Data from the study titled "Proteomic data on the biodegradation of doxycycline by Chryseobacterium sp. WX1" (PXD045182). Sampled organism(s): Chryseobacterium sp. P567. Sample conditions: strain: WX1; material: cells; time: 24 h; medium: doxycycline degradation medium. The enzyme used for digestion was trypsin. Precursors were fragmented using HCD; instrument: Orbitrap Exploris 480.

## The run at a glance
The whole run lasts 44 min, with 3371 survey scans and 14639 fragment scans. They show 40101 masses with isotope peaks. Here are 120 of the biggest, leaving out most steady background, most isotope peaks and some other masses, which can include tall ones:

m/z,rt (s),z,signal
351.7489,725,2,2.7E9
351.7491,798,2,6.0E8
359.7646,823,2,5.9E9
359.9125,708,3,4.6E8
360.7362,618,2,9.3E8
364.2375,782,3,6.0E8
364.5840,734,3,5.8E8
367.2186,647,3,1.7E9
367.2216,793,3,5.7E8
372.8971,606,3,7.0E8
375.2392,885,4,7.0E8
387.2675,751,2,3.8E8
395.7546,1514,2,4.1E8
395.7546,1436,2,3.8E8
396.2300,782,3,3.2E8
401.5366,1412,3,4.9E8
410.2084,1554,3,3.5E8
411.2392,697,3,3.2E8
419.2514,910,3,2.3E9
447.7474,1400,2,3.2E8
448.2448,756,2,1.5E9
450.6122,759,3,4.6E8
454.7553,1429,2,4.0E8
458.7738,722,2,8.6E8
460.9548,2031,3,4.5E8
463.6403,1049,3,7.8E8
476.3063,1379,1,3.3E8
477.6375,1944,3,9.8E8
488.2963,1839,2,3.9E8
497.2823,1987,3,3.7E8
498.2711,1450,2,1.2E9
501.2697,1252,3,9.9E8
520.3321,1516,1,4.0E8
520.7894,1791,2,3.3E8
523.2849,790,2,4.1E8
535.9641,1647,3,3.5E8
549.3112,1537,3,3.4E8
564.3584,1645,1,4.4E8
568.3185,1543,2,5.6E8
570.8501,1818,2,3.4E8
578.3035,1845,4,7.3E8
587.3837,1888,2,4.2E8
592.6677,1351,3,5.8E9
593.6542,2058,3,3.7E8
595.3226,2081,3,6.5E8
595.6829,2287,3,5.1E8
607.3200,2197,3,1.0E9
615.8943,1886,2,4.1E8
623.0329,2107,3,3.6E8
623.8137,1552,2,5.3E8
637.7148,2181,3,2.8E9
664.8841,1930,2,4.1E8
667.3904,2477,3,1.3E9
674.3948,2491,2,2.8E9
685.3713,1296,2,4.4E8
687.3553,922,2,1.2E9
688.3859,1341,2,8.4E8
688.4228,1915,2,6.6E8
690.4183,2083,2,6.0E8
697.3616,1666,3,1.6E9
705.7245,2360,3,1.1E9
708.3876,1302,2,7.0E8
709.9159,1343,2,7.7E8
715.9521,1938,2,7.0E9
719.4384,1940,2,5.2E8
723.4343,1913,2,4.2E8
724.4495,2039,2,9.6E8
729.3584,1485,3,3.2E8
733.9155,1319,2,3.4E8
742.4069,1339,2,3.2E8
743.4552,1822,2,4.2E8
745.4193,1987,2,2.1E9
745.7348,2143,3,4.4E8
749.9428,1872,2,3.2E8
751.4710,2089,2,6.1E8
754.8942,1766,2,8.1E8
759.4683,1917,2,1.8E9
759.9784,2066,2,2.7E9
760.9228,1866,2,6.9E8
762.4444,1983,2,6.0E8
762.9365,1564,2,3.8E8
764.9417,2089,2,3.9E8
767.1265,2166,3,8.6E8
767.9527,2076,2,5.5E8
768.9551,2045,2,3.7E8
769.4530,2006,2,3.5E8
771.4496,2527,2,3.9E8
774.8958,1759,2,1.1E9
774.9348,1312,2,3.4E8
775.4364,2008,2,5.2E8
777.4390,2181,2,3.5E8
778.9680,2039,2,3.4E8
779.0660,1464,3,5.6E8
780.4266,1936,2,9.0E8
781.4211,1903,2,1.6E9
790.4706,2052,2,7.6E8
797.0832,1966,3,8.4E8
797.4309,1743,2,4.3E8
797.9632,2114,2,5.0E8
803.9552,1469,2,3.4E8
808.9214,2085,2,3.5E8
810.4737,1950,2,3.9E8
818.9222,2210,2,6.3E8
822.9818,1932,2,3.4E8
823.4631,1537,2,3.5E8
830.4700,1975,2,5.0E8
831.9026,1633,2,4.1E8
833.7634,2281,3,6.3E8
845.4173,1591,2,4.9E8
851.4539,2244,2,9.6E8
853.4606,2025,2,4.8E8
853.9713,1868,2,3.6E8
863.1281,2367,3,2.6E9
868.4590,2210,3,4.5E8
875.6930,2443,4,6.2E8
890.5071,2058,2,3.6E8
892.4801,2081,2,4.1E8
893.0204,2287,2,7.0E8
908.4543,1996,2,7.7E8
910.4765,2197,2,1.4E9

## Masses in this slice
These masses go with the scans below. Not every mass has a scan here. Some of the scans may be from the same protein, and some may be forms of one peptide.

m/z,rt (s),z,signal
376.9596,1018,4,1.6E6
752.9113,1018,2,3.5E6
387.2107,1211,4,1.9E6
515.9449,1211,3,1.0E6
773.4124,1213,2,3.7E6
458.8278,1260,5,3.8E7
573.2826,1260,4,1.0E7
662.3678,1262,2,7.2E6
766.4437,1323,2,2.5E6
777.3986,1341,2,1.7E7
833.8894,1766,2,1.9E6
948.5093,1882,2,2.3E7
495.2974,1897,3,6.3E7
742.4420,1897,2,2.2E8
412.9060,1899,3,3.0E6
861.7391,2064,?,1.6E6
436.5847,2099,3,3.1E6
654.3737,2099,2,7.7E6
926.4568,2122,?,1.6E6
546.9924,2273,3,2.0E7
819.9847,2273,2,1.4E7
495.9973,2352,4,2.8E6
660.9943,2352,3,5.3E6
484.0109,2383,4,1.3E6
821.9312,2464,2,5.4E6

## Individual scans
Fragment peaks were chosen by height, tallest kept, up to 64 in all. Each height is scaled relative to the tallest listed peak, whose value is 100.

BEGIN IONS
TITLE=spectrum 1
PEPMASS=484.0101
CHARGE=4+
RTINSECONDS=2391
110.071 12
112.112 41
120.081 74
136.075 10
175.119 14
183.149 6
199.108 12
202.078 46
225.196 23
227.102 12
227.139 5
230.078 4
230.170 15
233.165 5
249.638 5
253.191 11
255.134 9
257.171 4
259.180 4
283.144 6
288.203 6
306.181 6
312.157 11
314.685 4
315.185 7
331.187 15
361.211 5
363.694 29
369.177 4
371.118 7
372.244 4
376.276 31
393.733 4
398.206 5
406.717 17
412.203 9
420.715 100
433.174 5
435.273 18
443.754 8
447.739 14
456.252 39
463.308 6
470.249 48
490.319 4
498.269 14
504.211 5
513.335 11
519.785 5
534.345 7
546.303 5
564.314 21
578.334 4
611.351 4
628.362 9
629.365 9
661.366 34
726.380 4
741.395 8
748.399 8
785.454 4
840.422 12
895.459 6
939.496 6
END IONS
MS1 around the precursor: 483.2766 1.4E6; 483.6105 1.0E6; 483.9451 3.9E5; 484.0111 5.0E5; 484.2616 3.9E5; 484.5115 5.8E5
Annotation: [(110.071, "H immonium"), (120.081, "F immonium"), (175.119, "y1"), (199.108, "PE-CO internal"), (227.102, "PE internal"), (230.078, "DN internal"), (230.170, "cleaved tag"), (249.638, "b2(2+)"), (288.203, "y2"), (306.181, "b3(2+)"), (331.187, "y5(2+)"), (361.211, "b1"), (363.694, "b4(2+)"), (412.203, "b5-NH3(2+)"), (420.715, "b5(2+)"), (435.273, "y3"), (470.249, "b6(2+)"), (498.269, "b2"), (519.785, "b7(2+)"), (546.303, "y4-H2O"), (564.314, "y4"), (611.351, "b3"), (661.366, "y5"), (726.380, "b4"), (748.399, "y6"), (840.422, "b5"), (895.459, "y7"), (939.496, "b6")]
Proposed peptide: (tmt)-MHLDNVVFSPEFLR
Est. probability: 99%
Source protein: UDP-glucose 6-dehydrogenase (EU348_16745, A0A411DQY8, Chryseobacterium indologenes)

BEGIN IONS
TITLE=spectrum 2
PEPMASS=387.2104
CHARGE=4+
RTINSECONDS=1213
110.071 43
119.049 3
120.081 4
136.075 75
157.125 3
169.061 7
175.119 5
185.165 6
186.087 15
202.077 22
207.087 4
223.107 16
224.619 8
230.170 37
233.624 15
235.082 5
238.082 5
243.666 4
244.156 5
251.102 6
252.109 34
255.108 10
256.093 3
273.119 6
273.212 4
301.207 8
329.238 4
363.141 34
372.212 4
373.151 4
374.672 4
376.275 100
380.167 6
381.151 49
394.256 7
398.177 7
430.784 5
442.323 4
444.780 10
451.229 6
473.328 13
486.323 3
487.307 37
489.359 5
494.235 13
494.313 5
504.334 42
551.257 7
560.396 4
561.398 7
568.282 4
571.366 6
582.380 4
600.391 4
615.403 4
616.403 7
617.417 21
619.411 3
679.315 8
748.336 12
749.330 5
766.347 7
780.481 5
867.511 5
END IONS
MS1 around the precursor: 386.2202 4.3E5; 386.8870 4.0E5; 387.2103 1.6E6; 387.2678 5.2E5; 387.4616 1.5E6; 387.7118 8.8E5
Annotation: [(110.071, "H immonium"), (136.075, "Y immonium"), (186.087, "GQ internal"), (223.107, "SY-CO internal"), (230.170, "cleaved tag"), (235.082, "b2-NH3"), (244.156, "y2-NH3(2+)"), (251.102, "SY internal"), (252.109, "b2"), (255.108, "GQS-H2O internal"), (273.119, "GQS internal"), (363.141, "b3-H2O"), (374.672, "b7-H2O(2+)"), (376.275, "y1"), (381.151, "b3"), (486.323, "y2-H2O"), (487.307, "y2-NH3"), (494.235, "b4"), (504.334, "y2"), (551.257, "b5"), (600.391, "y3-NH3"), (617.417, "y3"), (679.315, "b6"), (748.336, "b7-H2O"), (766.347, "b7"), (780.481, "y4"), (867.511, "y5")]
Proposed peptide: HNEIGQSYLQK(tmt)
Est. probability: 99%
Source protein: Polyprenyl synthetase family protein (EU348_16945, A0A411DR19, Chryseobacterium indologenes)

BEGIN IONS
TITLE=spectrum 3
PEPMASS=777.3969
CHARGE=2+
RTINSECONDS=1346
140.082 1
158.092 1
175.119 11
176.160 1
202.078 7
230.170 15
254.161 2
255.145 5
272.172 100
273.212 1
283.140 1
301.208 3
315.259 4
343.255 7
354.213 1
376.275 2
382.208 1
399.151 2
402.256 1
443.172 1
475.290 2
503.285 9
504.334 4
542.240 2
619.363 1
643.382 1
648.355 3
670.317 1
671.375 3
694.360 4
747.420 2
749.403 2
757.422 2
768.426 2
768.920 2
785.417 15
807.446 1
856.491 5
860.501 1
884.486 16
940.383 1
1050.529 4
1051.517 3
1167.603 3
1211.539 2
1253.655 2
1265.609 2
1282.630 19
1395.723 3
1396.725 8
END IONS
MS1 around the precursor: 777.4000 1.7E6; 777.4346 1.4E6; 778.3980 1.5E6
Annotation: [(158.092, "y1-NH3"), (175.119, "y1"), (230.170, "cleaved tag"), (254.161, "y2-H2O"), (255.145, "y2-NH3"), (272.172, "y2"), (283.140, "PAN internal"), (315.259, "a1"), (343.255, "b1"), (382.208, "PANV internal"), (399.151, "PADD internal"), (443.172, "C(cam)PAN internal"), (475.290, "a2"), (503.285, "b2"), (643.382, "a4"), (670.317, "y6"), (671.375, "b4"), (757.422, "a5"), (785.417, "b5"), (856.491, "a6"), (884.486, "b6"), (1051.517, "y10"), (1167.603, "b9"), (1211.539, "y11"), (1265.609, "b10-NH3"), (1282.630, "b10")]
Proposed peptide: (tmt)-IC(cam)PANVPADDPR
Est. probability: 99%
Source protein: Cysteine synthase family protein (EG352_03955, A0A5R9PUW2, Chryseobacterium indologenes)

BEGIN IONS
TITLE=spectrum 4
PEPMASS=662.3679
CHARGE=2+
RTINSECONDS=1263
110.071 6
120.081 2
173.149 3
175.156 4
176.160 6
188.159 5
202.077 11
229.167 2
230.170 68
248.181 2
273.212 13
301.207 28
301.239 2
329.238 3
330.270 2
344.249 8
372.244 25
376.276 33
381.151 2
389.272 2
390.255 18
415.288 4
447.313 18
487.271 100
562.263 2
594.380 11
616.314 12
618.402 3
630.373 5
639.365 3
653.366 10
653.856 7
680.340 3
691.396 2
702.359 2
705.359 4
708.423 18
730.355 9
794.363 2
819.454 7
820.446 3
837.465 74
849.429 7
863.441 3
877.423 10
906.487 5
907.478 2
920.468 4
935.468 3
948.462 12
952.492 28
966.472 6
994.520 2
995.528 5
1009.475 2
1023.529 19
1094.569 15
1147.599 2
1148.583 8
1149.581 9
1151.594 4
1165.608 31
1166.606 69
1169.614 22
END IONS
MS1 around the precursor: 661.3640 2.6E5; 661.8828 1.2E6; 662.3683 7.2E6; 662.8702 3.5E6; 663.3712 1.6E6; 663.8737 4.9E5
Annotation: [(120.081, "F immonium"), (230.170, "cleaved tag"), (273.212, "a1"), (301.207, "b1"), (344.249, "a2"), (372.244, "b2"), (376.276, "y1"), (447.313, "y2"), (487.271, "b3"), (594.380, "y3"), (616.314, "b4"), (653.366, "parent-H2O(2+)"), (653.856, "parent-NH3(2+)"), (691.396, "y4-NH3"), (702.359, "a5"), (708.423, "y4"), (730.355, "b5"), (819.454, "y5-H2O"), (820.446, "y5-NH3"), (837.465, "y5"), (849.429, "a6"), (877.423, "b6"), (920.468, "a7"), (935.468, "y6-NH3"), (948.462, "b7"), (952.492, "y6"), (1023.529, "y7")]
Proposed peptide: (tmt)-AAN(deam)ENFAK(tmt)
Est. probability: 99%
Source protein: Outer membrane protein assembly factor BamD (bamD, A0A411DPC5, Chryseobacterium indologenes)

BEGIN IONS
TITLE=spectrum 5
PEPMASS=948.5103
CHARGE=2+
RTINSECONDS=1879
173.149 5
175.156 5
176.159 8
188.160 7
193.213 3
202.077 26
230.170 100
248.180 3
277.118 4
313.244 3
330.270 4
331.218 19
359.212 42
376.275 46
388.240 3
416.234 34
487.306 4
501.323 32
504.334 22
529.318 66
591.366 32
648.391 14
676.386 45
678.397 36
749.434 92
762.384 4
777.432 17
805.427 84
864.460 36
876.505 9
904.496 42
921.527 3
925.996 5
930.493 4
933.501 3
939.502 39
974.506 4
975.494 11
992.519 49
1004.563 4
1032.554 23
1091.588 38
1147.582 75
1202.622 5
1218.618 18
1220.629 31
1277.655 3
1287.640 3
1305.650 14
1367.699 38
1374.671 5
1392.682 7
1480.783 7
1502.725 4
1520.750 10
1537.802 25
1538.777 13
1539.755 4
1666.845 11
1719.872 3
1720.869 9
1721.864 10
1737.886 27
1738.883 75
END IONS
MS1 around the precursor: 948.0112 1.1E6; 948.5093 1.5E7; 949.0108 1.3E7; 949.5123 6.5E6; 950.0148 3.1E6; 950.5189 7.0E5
Annotation: [(230.170, "cleaved tag"), (277.118, "FE internal"), (331.218, "a1"), (359.212, "b1"), (376.275, "y1"), (388.240, "a2"), (416.234, "b2"), (487.306, "y2-NH3"), (501.323, "a3"), (504.334, "y2"), (529.318, "b3"), (591.366, "y3"), (648.391, "a4"), (676.386, "b4"), (678.397, "y4"), (749.434, "y5"), (777.432, "a5"), (805.427, "b5"), (864.460, "y6"), (876.505, "a6"), (904.496, "b6"), (939.502, "parent-H2O(2+)"), (974.506, "y7-H2O"), (975.494, "y7-NH3"), (992.519, "y7"), (1004.563, "a7"), (1032.554, "b7"), (1091.588, "y8"), (1147.582, "b8"), (1202.622, "y9-H2O"), (1218.618, "b9"), (1220.629, "y9"), (1277.655, "a10"), (1287.640, "b10-H2O"), (1305.650, "b10"), (1367.699, "y10"), (1374.671, "b11-H2O"), (1392.682, "b11"), (1480.783, "y11"), (1502.725, "b12-H2O"), (1520.750, "b12"), (1537.802, "y12")]
Proposed peptide: (tmt)-EGLFEVQDASSQK(tmt)
Est. probability: 99%
Source protein: RsmB/NOP family class I SAM-dependent RNA methyltransferase (EU348_15360, A0A411DQ27, Chryseobacterium indologenes)

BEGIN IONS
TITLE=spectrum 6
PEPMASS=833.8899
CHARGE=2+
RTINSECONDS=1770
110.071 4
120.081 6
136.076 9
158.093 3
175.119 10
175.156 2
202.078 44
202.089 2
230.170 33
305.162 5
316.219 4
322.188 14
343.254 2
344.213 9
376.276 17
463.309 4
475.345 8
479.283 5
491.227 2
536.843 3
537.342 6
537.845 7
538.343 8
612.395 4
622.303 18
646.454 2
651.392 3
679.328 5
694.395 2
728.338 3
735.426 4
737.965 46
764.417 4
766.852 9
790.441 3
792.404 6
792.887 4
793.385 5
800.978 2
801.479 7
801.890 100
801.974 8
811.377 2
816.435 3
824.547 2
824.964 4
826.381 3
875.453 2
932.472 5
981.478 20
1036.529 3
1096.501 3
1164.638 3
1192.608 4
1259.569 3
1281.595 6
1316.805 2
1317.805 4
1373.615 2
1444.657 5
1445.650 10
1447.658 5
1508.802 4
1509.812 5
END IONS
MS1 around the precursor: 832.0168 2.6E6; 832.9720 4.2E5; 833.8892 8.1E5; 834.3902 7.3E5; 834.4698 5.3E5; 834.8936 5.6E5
Annotation: [(120.081, "F immonium"), (136.076, "Y immonium"), (158.093, "y1-NH3"), (175.119, "y1"), (230.170, "cleaved tag"), (305.162, "y2-NH3"), (316.219, "a1"), (322.188, "y2"), (344.213, "b1"), (479.283, "a2"), (491.227, "y4-NH3"), (622.303, "b3"), (679.328, "b4"), (728.338, "y6"), (764.417, "a5"), (792.404, "b5"), (801.890, "parent-CH4SO(2+)"), (811.377, "y7-CH4SO"), (932.472, "b7-CH4SO"), (981.478, "y9-CH4SO"), (1096.501, "y10-CH4SO"), (1259.569, "y11-CH4SO"), (1281.595, "b10-CH4SO")]
Proposed peptide: (tmt)-NYDGLM(ox)GYGEFR
Est. probability: 99%
Source protein: DUF5103 domain-containing protein (EU348_06005, A0A411DK97, Chryseobacterium indologenes)

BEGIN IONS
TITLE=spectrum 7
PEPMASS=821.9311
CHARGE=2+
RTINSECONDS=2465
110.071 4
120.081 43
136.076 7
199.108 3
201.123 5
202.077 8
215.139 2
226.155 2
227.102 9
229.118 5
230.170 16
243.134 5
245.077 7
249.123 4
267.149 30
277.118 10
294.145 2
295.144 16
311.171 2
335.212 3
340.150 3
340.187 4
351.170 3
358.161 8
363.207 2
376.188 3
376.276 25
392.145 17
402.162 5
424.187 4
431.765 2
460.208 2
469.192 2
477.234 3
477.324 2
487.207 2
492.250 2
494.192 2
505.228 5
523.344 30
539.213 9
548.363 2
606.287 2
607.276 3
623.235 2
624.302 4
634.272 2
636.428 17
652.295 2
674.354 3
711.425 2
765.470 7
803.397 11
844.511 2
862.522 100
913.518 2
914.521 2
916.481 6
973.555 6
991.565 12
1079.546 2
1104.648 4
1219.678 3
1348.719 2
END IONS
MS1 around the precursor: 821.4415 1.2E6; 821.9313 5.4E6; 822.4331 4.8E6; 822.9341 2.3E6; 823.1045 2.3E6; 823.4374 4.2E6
Annotation: [(120.081, "F immonium"), (199.108, "EP-CO internal"), (201.123, "DL-CO internal"), (215.139, "LE-CO internal"), (227.102, "EP internal"), (229.118, "DL internal"), (230.170, "cleaved tag"), (243.134, "LE internal"), (245.077, "ED internal"), (249.123, "FE-CO internal"), (267.149, "a2"), (277.118, "FE internal"), (295.144, "b2"), (340.150, "EDL-H2O internal"), (340.187, "LEP internal"), (358.161, "EDL internal"), (376.276, "y1"), (392.145, "FED internal"), (424.187, "b3"), (431.765, "y5(2+)"), (487.207, "EDLE internal"), (505.228, "FEDL internal"), (523.344, "y2"), (539.213, "b4"), (624.302, "a5"), (636.428, "y3"), (652.295, "b5"), (765.470, "y4"), (844.511, "y5-H2O"), (862.522, "y5"), (973.555, "y6-H2O"), (991.565, "y6"), (1104.648, "y7"), (1219.678, "y8"), (1348.719, "y9")]
Proposed peptide: FFEDLEPEIFK(tmt)
Est. probability: 99%
Source protein: Polyprenyl synthetase family protein (EU348_16945, A0A411DR19, Chryseobacterium indologenes)

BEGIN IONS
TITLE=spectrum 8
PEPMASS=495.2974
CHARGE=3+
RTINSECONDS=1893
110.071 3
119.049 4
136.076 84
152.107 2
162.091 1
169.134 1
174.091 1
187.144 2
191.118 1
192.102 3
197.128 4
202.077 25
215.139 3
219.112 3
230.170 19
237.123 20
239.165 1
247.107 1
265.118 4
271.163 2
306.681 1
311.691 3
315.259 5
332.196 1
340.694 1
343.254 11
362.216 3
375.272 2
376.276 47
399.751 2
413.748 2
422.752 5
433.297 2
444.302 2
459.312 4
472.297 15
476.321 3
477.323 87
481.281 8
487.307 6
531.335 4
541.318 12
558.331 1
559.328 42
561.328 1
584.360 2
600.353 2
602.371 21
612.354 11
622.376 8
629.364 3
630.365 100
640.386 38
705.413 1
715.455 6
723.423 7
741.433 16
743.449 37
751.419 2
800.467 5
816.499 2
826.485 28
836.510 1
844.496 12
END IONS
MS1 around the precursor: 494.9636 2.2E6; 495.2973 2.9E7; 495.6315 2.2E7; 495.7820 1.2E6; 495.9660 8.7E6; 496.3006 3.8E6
Annotation: [(136.076, "Y immonium"), (187.144, "LT-CO internal"), (197.128, "LT-H2O internal"), (215.139, "LT internal"), (230.170, "cleaved tag"), (237.123, "TY-CO internal"), (239.165, "y2(2+)"), (247.107, "TY-H2O internal"), (265.118, "TY internal"), (311.691, "y3-H2O(2+)"), (315.259, "a1"), (343.254, "b1"), (362.216, "y4-H2O(2+)"), (376.276, "y1"), (444.302, "a2"), (459.312, "y2-H2O"), (472.297, "b2"), (477.323, "y2"), (531.335, "a3"), (541.318, "b3-H2O"), (559.328, "b3"), (602.371, "a4"), (612.354, "b4-H2O"), (622.376, "y3-H2O"), (630.365, "b4"), (640.386, "y3"), (715.455, "a5"), (723.423, "y4-H2O"), (741.433, "y4"), (743.449, "b5"), (816.499, "a6"), (826.485, "b6-H2O"), (836.510, "y5-H2O"), (844.496, "b6")]
Proposed peptide: (tmt)-IESALTYTK(tmt)
Est. probability: 99%
Source protein: Outer membrane protein assembly factor BamD (bamD, A0A411DPC5, Chryseobacterium indologenes)

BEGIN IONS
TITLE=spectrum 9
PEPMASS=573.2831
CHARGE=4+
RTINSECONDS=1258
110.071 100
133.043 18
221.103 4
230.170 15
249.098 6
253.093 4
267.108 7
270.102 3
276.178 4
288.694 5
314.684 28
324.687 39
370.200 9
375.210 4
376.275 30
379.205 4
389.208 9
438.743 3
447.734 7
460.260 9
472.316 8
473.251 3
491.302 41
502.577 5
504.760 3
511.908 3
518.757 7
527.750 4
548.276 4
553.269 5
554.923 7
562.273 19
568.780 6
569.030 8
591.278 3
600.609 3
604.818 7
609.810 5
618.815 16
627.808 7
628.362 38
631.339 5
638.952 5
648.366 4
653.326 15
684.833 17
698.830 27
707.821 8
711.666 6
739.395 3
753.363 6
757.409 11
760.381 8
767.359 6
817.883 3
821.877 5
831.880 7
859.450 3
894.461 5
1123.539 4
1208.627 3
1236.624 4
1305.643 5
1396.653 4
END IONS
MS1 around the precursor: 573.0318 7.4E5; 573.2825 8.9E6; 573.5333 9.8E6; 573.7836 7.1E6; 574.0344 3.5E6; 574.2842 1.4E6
Annotation: [(110.071, "H immonium"), (133.043, "C(cam) immonium"), (230.170, "cleaved tag"), (249.098, "HE-H2O internal"), (253.093, "HD internal"), (267.108, "HE internal"), (314.684, "y3(2+)"), (324.687, "b3(2+)"), (370.200, "y4-H2O(2+)"), (376.275, "y1"), (379.205, "y4(2+)"), (389.208, "b4(2+)"), (438.743, "b5(2+)"), (447.734, "y5(2+)"), (491.302, "y2"), (511.908, "b10(3+)"), (518.757, "b6(2+)"), (527.750, "y6(2+)"), (553.269, "b7-H2O(2+)"), (554.923, "b11(3+)"), (562.273, "b7(2+)"), (568.780, "parent-H2O(4+)"), (569.030, "parent-NH3(4+)"), (600.609, "b12(3+)"), (609.810, "b8-H2O(2+)"), (618.815, "b8(2+)"), (627.808, "y8(2+)"), (628.362, "y3"), (631.339, "b3-NH3"), (638.952, "b13(3+)"), (648.366, "b3"), (698.830, "b9(2+)"), (707.821, "y9(2+)"), (739.395, "y4-H2O"), (757.409, "y4"), (760.381, "b4-NH3"), (767.359, "b10(2+)"), (821.877, "y11(2+)"), (831.880, "b11(2+)"), (859.450, "b5-NH3"), (894.461, "y5"), (1123.539, "b7"), (1208.627, "a8"), (1236.624, "b8"), (1396.653, "b9")]
Proposed peptide: (tmt)-RFDEVC(cam)SLC(cam)HEHDK(tmt)
Est. probability: 99%
Source protein: Proline dehydrogenase (EU348_02660, A0A411DIB4, Chryseobacterium indologenes)

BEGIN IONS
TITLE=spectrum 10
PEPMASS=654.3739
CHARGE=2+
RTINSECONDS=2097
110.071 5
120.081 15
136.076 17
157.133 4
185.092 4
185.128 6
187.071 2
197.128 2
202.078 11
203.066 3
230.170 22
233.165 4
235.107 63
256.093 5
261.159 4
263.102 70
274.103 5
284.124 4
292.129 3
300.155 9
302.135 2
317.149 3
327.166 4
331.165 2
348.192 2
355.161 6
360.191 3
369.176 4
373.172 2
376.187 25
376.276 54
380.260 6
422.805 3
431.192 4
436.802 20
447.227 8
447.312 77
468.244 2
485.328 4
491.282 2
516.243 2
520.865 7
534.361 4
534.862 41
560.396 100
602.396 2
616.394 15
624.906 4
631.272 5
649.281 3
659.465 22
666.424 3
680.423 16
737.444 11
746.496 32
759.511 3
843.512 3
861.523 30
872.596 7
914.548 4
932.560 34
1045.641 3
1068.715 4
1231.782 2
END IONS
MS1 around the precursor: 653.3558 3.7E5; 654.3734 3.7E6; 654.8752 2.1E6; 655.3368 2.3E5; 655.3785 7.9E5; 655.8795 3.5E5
Annotation: [(120.081, "F immonium"), (157.133, "IA-CO internal"), (185.128, "IA internal"), (187.071, "AD internal"), (203.066, "DS internal"), (230.170, "cleaved tag"), (233.165, "FI-CO internal"), (235.107, "a2"), (256.093, "ADS-H2O internal"), (261.159, "FI internal"), (263.102, "b2"), (274.103, "ADS internal"), (284.124, "DSV-H2O internal"), (300.155, "IAD internal"), (302.135, "DSV internal"), (348.192, "a3"), (373.172, "ADSV internal"), (376.187, "b3"), (376.276, "y1"), (447.227, "b4"), (447.312, "y2"), (560.396, "y3"), (631.272, "b6-H2O"), (649.281, "b6"), (659.465, "y4"), (746.496, "y5"), (843.512, "y6-H2O"), (861.523, "y6"), (914.548, "y7-H2O"), (932.560, "y7"), (1045.641, "y8")]
Proposed peptide: DFIADSVLAK(tmt)
Est. probability: 99%
Source protein: UDP-glucose 6-dehydrogenase (EU348_16745, A0A411DQY8, Chryseobacterium indologenes)

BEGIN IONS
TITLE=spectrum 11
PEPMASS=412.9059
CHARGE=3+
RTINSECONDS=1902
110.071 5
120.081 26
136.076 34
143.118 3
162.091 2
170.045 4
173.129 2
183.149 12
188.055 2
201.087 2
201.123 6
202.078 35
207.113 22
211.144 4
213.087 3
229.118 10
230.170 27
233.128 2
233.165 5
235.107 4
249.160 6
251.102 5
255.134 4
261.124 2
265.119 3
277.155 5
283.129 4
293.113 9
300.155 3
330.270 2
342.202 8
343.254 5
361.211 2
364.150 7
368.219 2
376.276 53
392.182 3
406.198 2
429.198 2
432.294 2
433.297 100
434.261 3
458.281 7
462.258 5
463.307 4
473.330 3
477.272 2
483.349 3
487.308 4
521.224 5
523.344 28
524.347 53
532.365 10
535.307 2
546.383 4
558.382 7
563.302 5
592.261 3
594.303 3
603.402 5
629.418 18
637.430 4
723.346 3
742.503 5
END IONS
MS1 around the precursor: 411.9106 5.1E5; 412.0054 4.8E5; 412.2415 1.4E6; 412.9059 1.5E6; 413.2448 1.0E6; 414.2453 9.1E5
Annotation: [(136.076, "Y immonium"), (201.123, "a2"), (229.118, "b2"), (230.170, "cleaved tag"), (300.155, "EAV internal"), (342.202, "b3"), (364.150, "YEA internal"), (376.276, "y1"), (392.182, "DIY internal"), (406.198, "IYE internal"), (433.297, "y2"), (521.224, "DIYE internal"), (532.365, "y3"), (603.402, "y4")]
Proposed peptide: IDIYEAVGK(tmt)
Est. probability: 50%
Next best: IDLYEAVGK(tmt) (50%)
I/L variants: identical fragment masses.
Source protein: Proline dehydrogenase (EU348_02660, A0A411DIB4, Chryseobacterium indologenes)

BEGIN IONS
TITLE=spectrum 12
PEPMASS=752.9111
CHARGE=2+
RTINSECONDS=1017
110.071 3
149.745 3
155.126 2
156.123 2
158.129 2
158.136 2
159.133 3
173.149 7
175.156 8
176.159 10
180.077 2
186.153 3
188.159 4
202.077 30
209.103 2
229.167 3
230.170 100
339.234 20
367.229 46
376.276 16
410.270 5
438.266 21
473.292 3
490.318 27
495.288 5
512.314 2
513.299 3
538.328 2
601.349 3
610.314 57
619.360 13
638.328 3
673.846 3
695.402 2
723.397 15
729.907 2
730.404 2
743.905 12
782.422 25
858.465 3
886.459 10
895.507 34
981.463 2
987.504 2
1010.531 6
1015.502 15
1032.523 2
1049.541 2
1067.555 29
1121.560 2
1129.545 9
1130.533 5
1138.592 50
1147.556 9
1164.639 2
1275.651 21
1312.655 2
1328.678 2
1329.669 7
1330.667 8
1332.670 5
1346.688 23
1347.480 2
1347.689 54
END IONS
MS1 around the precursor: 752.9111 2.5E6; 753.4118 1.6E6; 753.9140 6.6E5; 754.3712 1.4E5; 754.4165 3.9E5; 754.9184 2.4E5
Annotation: [(110.071, "H immonium"), (230.170, "cleaved tag"), (339.234, "a1"), (367.229, "b1"), (376.276, "y1"), (410.270, "a2"), (438.266, "b2"), (473.292, "y2-NH3"), (490.318, "y2"), (495.288, "b3"), (601.349, "y3-H2O"), (610.314, "b4"), (619.360, "y3"), (695.402, "a5"), (723.397, "b5"), (743.905, "parent-H2O(2+)"), (782.422, "y4"), (858.465, "a6"), (886.459, "b6"), (895.507, "y5"), (987.504, "a7"), (1010.531, "y6"), (1015.502, "b7"), (1049.541, "y7-H2O"), (1067.555, "y7"), (1121.560, "y8-NH3"), (1129.545, "b8"), (1138.592, "y8")]
Proposed peptide: (tmt)-HAGDIYENK(tmt)
Est. probability: 99%
Source protein: Polyprenyl synthetase family protein (EU348_16945, A0A411DR19, Chryseobacterium indologenes)

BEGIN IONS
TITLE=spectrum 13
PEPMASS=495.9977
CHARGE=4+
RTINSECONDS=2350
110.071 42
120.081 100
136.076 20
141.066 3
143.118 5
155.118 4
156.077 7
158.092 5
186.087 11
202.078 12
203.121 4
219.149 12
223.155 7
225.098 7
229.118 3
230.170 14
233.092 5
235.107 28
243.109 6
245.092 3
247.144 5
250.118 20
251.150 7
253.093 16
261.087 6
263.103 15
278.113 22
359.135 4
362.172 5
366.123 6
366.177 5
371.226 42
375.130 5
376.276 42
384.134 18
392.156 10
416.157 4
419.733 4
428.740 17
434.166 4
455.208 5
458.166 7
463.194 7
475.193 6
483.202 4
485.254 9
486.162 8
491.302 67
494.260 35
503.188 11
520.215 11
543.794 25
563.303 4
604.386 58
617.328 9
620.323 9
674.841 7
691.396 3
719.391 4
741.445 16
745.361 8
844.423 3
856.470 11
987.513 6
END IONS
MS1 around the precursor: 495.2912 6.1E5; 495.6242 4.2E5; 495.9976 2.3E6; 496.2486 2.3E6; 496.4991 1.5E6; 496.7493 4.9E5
Annotation: [(110.071, "H immonium"), (120.081, "F immonium"), (136.076, "Y immonium"), (158.092, "NA-CO internal"), (186.087, "NA internal"), (219.149, "FV-CO internal"), (223.155, "HL-CO internal"), (225.098, "DH-CO internal"), (229.118, "ID internal"), (230.170, "cleaved tag"), (235.107, "DF-CO internal"), (243.109, "NAG internal"), (247.144, "FV internal"), (250.118, "a2"), (251.150, "HL internal"), (253.093, "DH internal"), (261.087, "b2-NH3"), (263.103, "DF internal"), (278.113, "b2"), (362.172, "DFV internal"), (366.177, "DHL internal"), (371.226, "y4(2+)"), (375.130, "b3-NH3"), (376.276, "y1"), (384.134, "MDH internal"), (392.156, "b3"), (419.733, "y5-H2O(2+)"), (428.740, "y5(2+)"), (463.194, "b4"), (483.202, "VMDH internal"), (485.254, "y6-H2O(2+)"), (491.302, "y2"), (494.260, "y6(2+)"), (503.188, "b5-NH3"), (520.215, "b5"), (543.794, "y7(2+)"), (604.386, "y3"), (617.328, "y8(2+)"), (674.841, "y9(2+)"), (741.445, "y4"), (856.470, "y5"), (987.513, "y6")]
Proposed peptide: NYNAGIDFVMDHLDK(tmt)
Est. probability: 99%
Source protein: Proline dehydrogenase (EU348_02660, A0A411DIB4, Chryseobacterium indologenes)

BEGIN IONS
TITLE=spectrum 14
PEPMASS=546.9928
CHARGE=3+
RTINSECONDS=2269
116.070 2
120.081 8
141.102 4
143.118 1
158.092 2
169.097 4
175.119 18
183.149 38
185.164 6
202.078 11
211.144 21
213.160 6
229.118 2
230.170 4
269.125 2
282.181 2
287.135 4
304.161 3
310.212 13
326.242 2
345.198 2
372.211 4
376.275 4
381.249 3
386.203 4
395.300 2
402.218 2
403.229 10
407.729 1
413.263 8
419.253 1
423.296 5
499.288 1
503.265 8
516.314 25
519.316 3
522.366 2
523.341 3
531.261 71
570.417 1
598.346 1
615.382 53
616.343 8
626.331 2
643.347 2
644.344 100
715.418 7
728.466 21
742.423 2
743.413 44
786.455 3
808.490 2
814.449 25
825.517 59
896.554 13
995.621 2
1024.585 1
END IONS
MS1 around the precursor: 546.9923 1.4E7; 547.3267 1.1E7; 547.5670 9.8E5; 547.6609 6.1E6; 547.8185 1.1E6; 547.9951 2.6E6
Annotation: [(141.102, "AP-CO internal"), (158.092, "y1-NH3"), (169.097, "AP internal"), (175.119, "y1"), (183.149, "PI-CO internal"), (185.164, "IV-CO internal"), (211.144, "PI internal"), (213.160, "IV internal"), (229.118, "VE internal"), (230.170, "cleaved tag"), (282.181, "API internal"), (287.135, "y2-NH3"), (304.161, "y2"), (310.212, "PIV internal"), (326.242, "IVI internal"), (345.198, "b1"), (381.249, "IVAP internal"), (386.203, "y3-NH3"), (402.218, "b2"), (403.229, "y3"), (413.263, "y7(2+)"), (423.296, "PIVI internal"), (499.288, "y4-NH3"), (503.265, "a3"), (516.314, "y4"), (522.366, "PIVIV internal"), (531.261, "b3"), (615.382, "y5"), (626.331, "b4-H2O"), (644.344, "b4"), (715.418, "a5"), (728.466, "y6"), (743.413, "b5"), (786.455, "a6"), (808.490, "y7-NH3"), (814.449, "b6"), (825.517, "y7"), (896.554, "y8"), (995.621, "y9"), (1024.585, "b8")]
Proposed peptide: (tmt)-DGEIVAPIVIVER
Est. probability: 99%
Source protein: Ribonuclease E/G (EU348_11650, A0A411DN56, Chryseobacterium indologenes)

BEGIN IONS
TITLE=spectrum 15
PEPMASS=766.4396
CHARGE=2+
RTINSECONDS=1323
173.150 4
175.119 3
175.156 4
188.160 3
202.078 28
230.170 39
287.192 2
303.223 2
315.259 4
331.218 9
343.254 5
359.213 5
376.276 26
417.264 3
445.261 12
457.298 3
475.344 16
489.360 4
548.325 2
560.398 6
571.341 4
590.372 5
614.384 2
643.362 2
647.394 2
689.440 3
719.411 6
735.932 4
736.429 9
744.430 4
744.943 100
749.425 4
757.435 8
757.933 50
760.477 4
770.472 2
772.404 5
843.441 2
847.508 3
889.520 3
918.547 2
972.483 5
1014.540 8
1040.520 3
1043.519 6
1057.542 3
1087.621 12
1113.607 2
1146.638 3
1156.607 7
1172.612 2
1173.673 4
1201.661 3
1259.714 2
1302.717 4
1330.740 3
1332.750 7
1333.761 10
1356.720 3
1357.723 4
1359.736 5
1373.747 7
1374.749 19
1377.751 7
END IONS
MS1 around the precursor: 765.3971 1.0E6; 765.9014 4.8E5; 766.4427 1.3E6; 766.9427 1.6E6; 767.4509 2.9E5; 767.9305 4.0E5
Annotation: [(230.170, "cleaved tag"), (303.223, "a1"), (331.218, "b1"), (376.276, "y1"), (417.264, "a2"), (445.261, "b2"), (489.360, "y2"), (560.398, "y3"), (643.362, "b4"), (689.440, "y4"), (757.435, "parent-H2O(2+)"), (757.933, "parent-NH3(2+)"), (760.477, "y5"), (772.404, "b5"), (843.441, "b6"), (889.520, "y6"), (972.483, "b7"), (1043.519, "b8"), (1087.621, "y8"), (1156.607, "b9"), (1201.661, "y9")]
Proposed peptide: (tmt)-TNPTEAEAIK(tmt)
Est. probability: 99%
Source protein: UDP-glucose 6-dehydrogenase (EU348_16745, A0A411DQY8, Chryseobacterium indologenes)

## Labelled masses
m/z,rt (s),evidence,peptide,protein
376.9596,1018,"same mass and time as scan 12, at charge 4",(tmt)-HAGDIYENK(tmt),Polyprenyl synthetase family protein (A0A411DR19)
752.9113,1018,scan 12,(tmt)-HAGDIYENK(tmt),Polyprenyl synthetase family protein (A0A411DR19)
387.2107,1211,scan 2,HNEIGQSYLQK(tmt),Polyprenyl synthetase family protein (A0A411DR19)
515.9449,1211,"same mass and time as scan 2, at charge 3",HNEIGQSYLQK(tmt),Polyprenyl synthetase family protein (A0A411DR19)
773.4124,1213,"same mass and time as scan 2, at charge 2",HNEIGQSYLQK(tmt),Polyprenyl synthetase family protein (A0A411DR19)
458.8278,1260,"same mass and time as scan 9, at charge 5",(tmt)-RFDEVC(cam)SLC(cam)HEHDK(tmt),Proline dehydrogenase (A0A411DIB4)
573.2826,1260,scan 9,(tmt)-RFDEVC(cam)SLC(cam)HEHDK(tmt),Proline dehydrogenase (A0A411DIB4)
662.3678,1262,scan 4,(tmt)-AAN(deam)ENFAK(tmt),bamD
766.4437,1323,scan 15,(tmt)-TNPTEAEAIK(tmt),UDP-glucose 6-dehydrogenase (A0A411DQY8)
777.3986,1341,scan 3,(tmt)-IC(cam)PANVPADDPR,Cysteine synthase family protein (A0A5R9PUW2)
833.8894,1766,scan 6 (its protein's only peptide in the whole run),(tmt)-NYDGLM(ox)GYGEFR,DUF5103 domain-containing protein (A0A411DK97) (rests on one peptide)
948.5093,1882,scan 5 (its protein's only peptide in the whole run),(tmt)-EGLFEVQDASSQK(tmt),RsmB/NOP family class I SAM-dependent RNA methyltransferase (A0A411DQ27) (rests on one peptide)
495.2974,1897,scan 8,(tmt)-IESALTYTK(tmt),bamD
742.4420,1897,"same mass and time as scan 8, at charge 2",(tmt)-IESALTYTK(tmt),bamD
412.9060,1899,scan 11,IDIYEAVGK(tmt) (I or L uncertain),Proline dehydrogenase (A0A411DIB4)
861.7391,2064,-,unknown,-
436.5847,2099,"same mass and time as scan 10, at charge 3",DFIADSVLAK(tmt),UDP-glucose 6-dehydrogenase (A0A411DQY8)
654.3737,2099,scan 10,DFIADSVLAK(tmt),UDP-glucose 6-dehydrogenase (A0A411DQY8)
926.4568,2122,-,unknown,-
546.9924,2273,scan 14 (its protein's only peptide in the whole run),(tmt)-DGEIVAPIVIVER,Ribonuclease E/G (A0A411DN56) (rests on one peptide)
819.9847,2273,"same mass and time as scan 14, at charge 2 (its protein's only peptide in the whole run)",(tmt)-DGEIVAPIVIVER,Ribonuclease E/G (A0A411DN56) (rests on one peptide)
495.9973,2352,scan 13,NYNAGIDFVMDHLDK(tmt),Proline dehydrogenase (A0A411DIB4)
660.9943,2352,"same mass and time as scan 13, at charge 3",NYNAGIDFVMDHLDK(tmt),Proline dehydrogenase (A0A411DIB4)
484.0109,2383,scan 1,(tmt)-MHLDNVVFSPEFLR,UDP-glucose 6-dehydrogenase (A0A411DQY8)
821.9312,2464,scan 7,FFEDLEPEIFK(tmt),Polyprenyl synthetase family protein (A0A411DR19)

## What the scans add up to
- Scans 1, 10 and 15: 3 peptides of UDP-glucose 6-dehydrogenase (EU348_16745, A0A411DQY8, Chryseobacterium indologenes). These scans cover residues 131-144, 188-197 and 285-294 of its 388 residues.
- Scans 2, 7 and 12: 3 peptides of Polyprenyl synthetase family protein (EU348_16945, A0A411DR19, Chryseobacterium indologenes). These scans cover residues 117-127, 225-233 and 290-300 of its 323 residues.
- Scans 4 and 8: 2 peptides of Outer membrane protein assembly factor BamD (bamD, A0A411DPC5, Chryseobacterium indologenes). These scans cover residues 36-43 and 226-234 of its 331 residues.
- Scans 9, 11 and 13: 3 peptides of Proline dehydrogenase (EU348_02660, A0A411DIB4, Chryseobacterium indologenes). These scans cover residues 136-144, 162-175 and 273-287 of its 388 residues.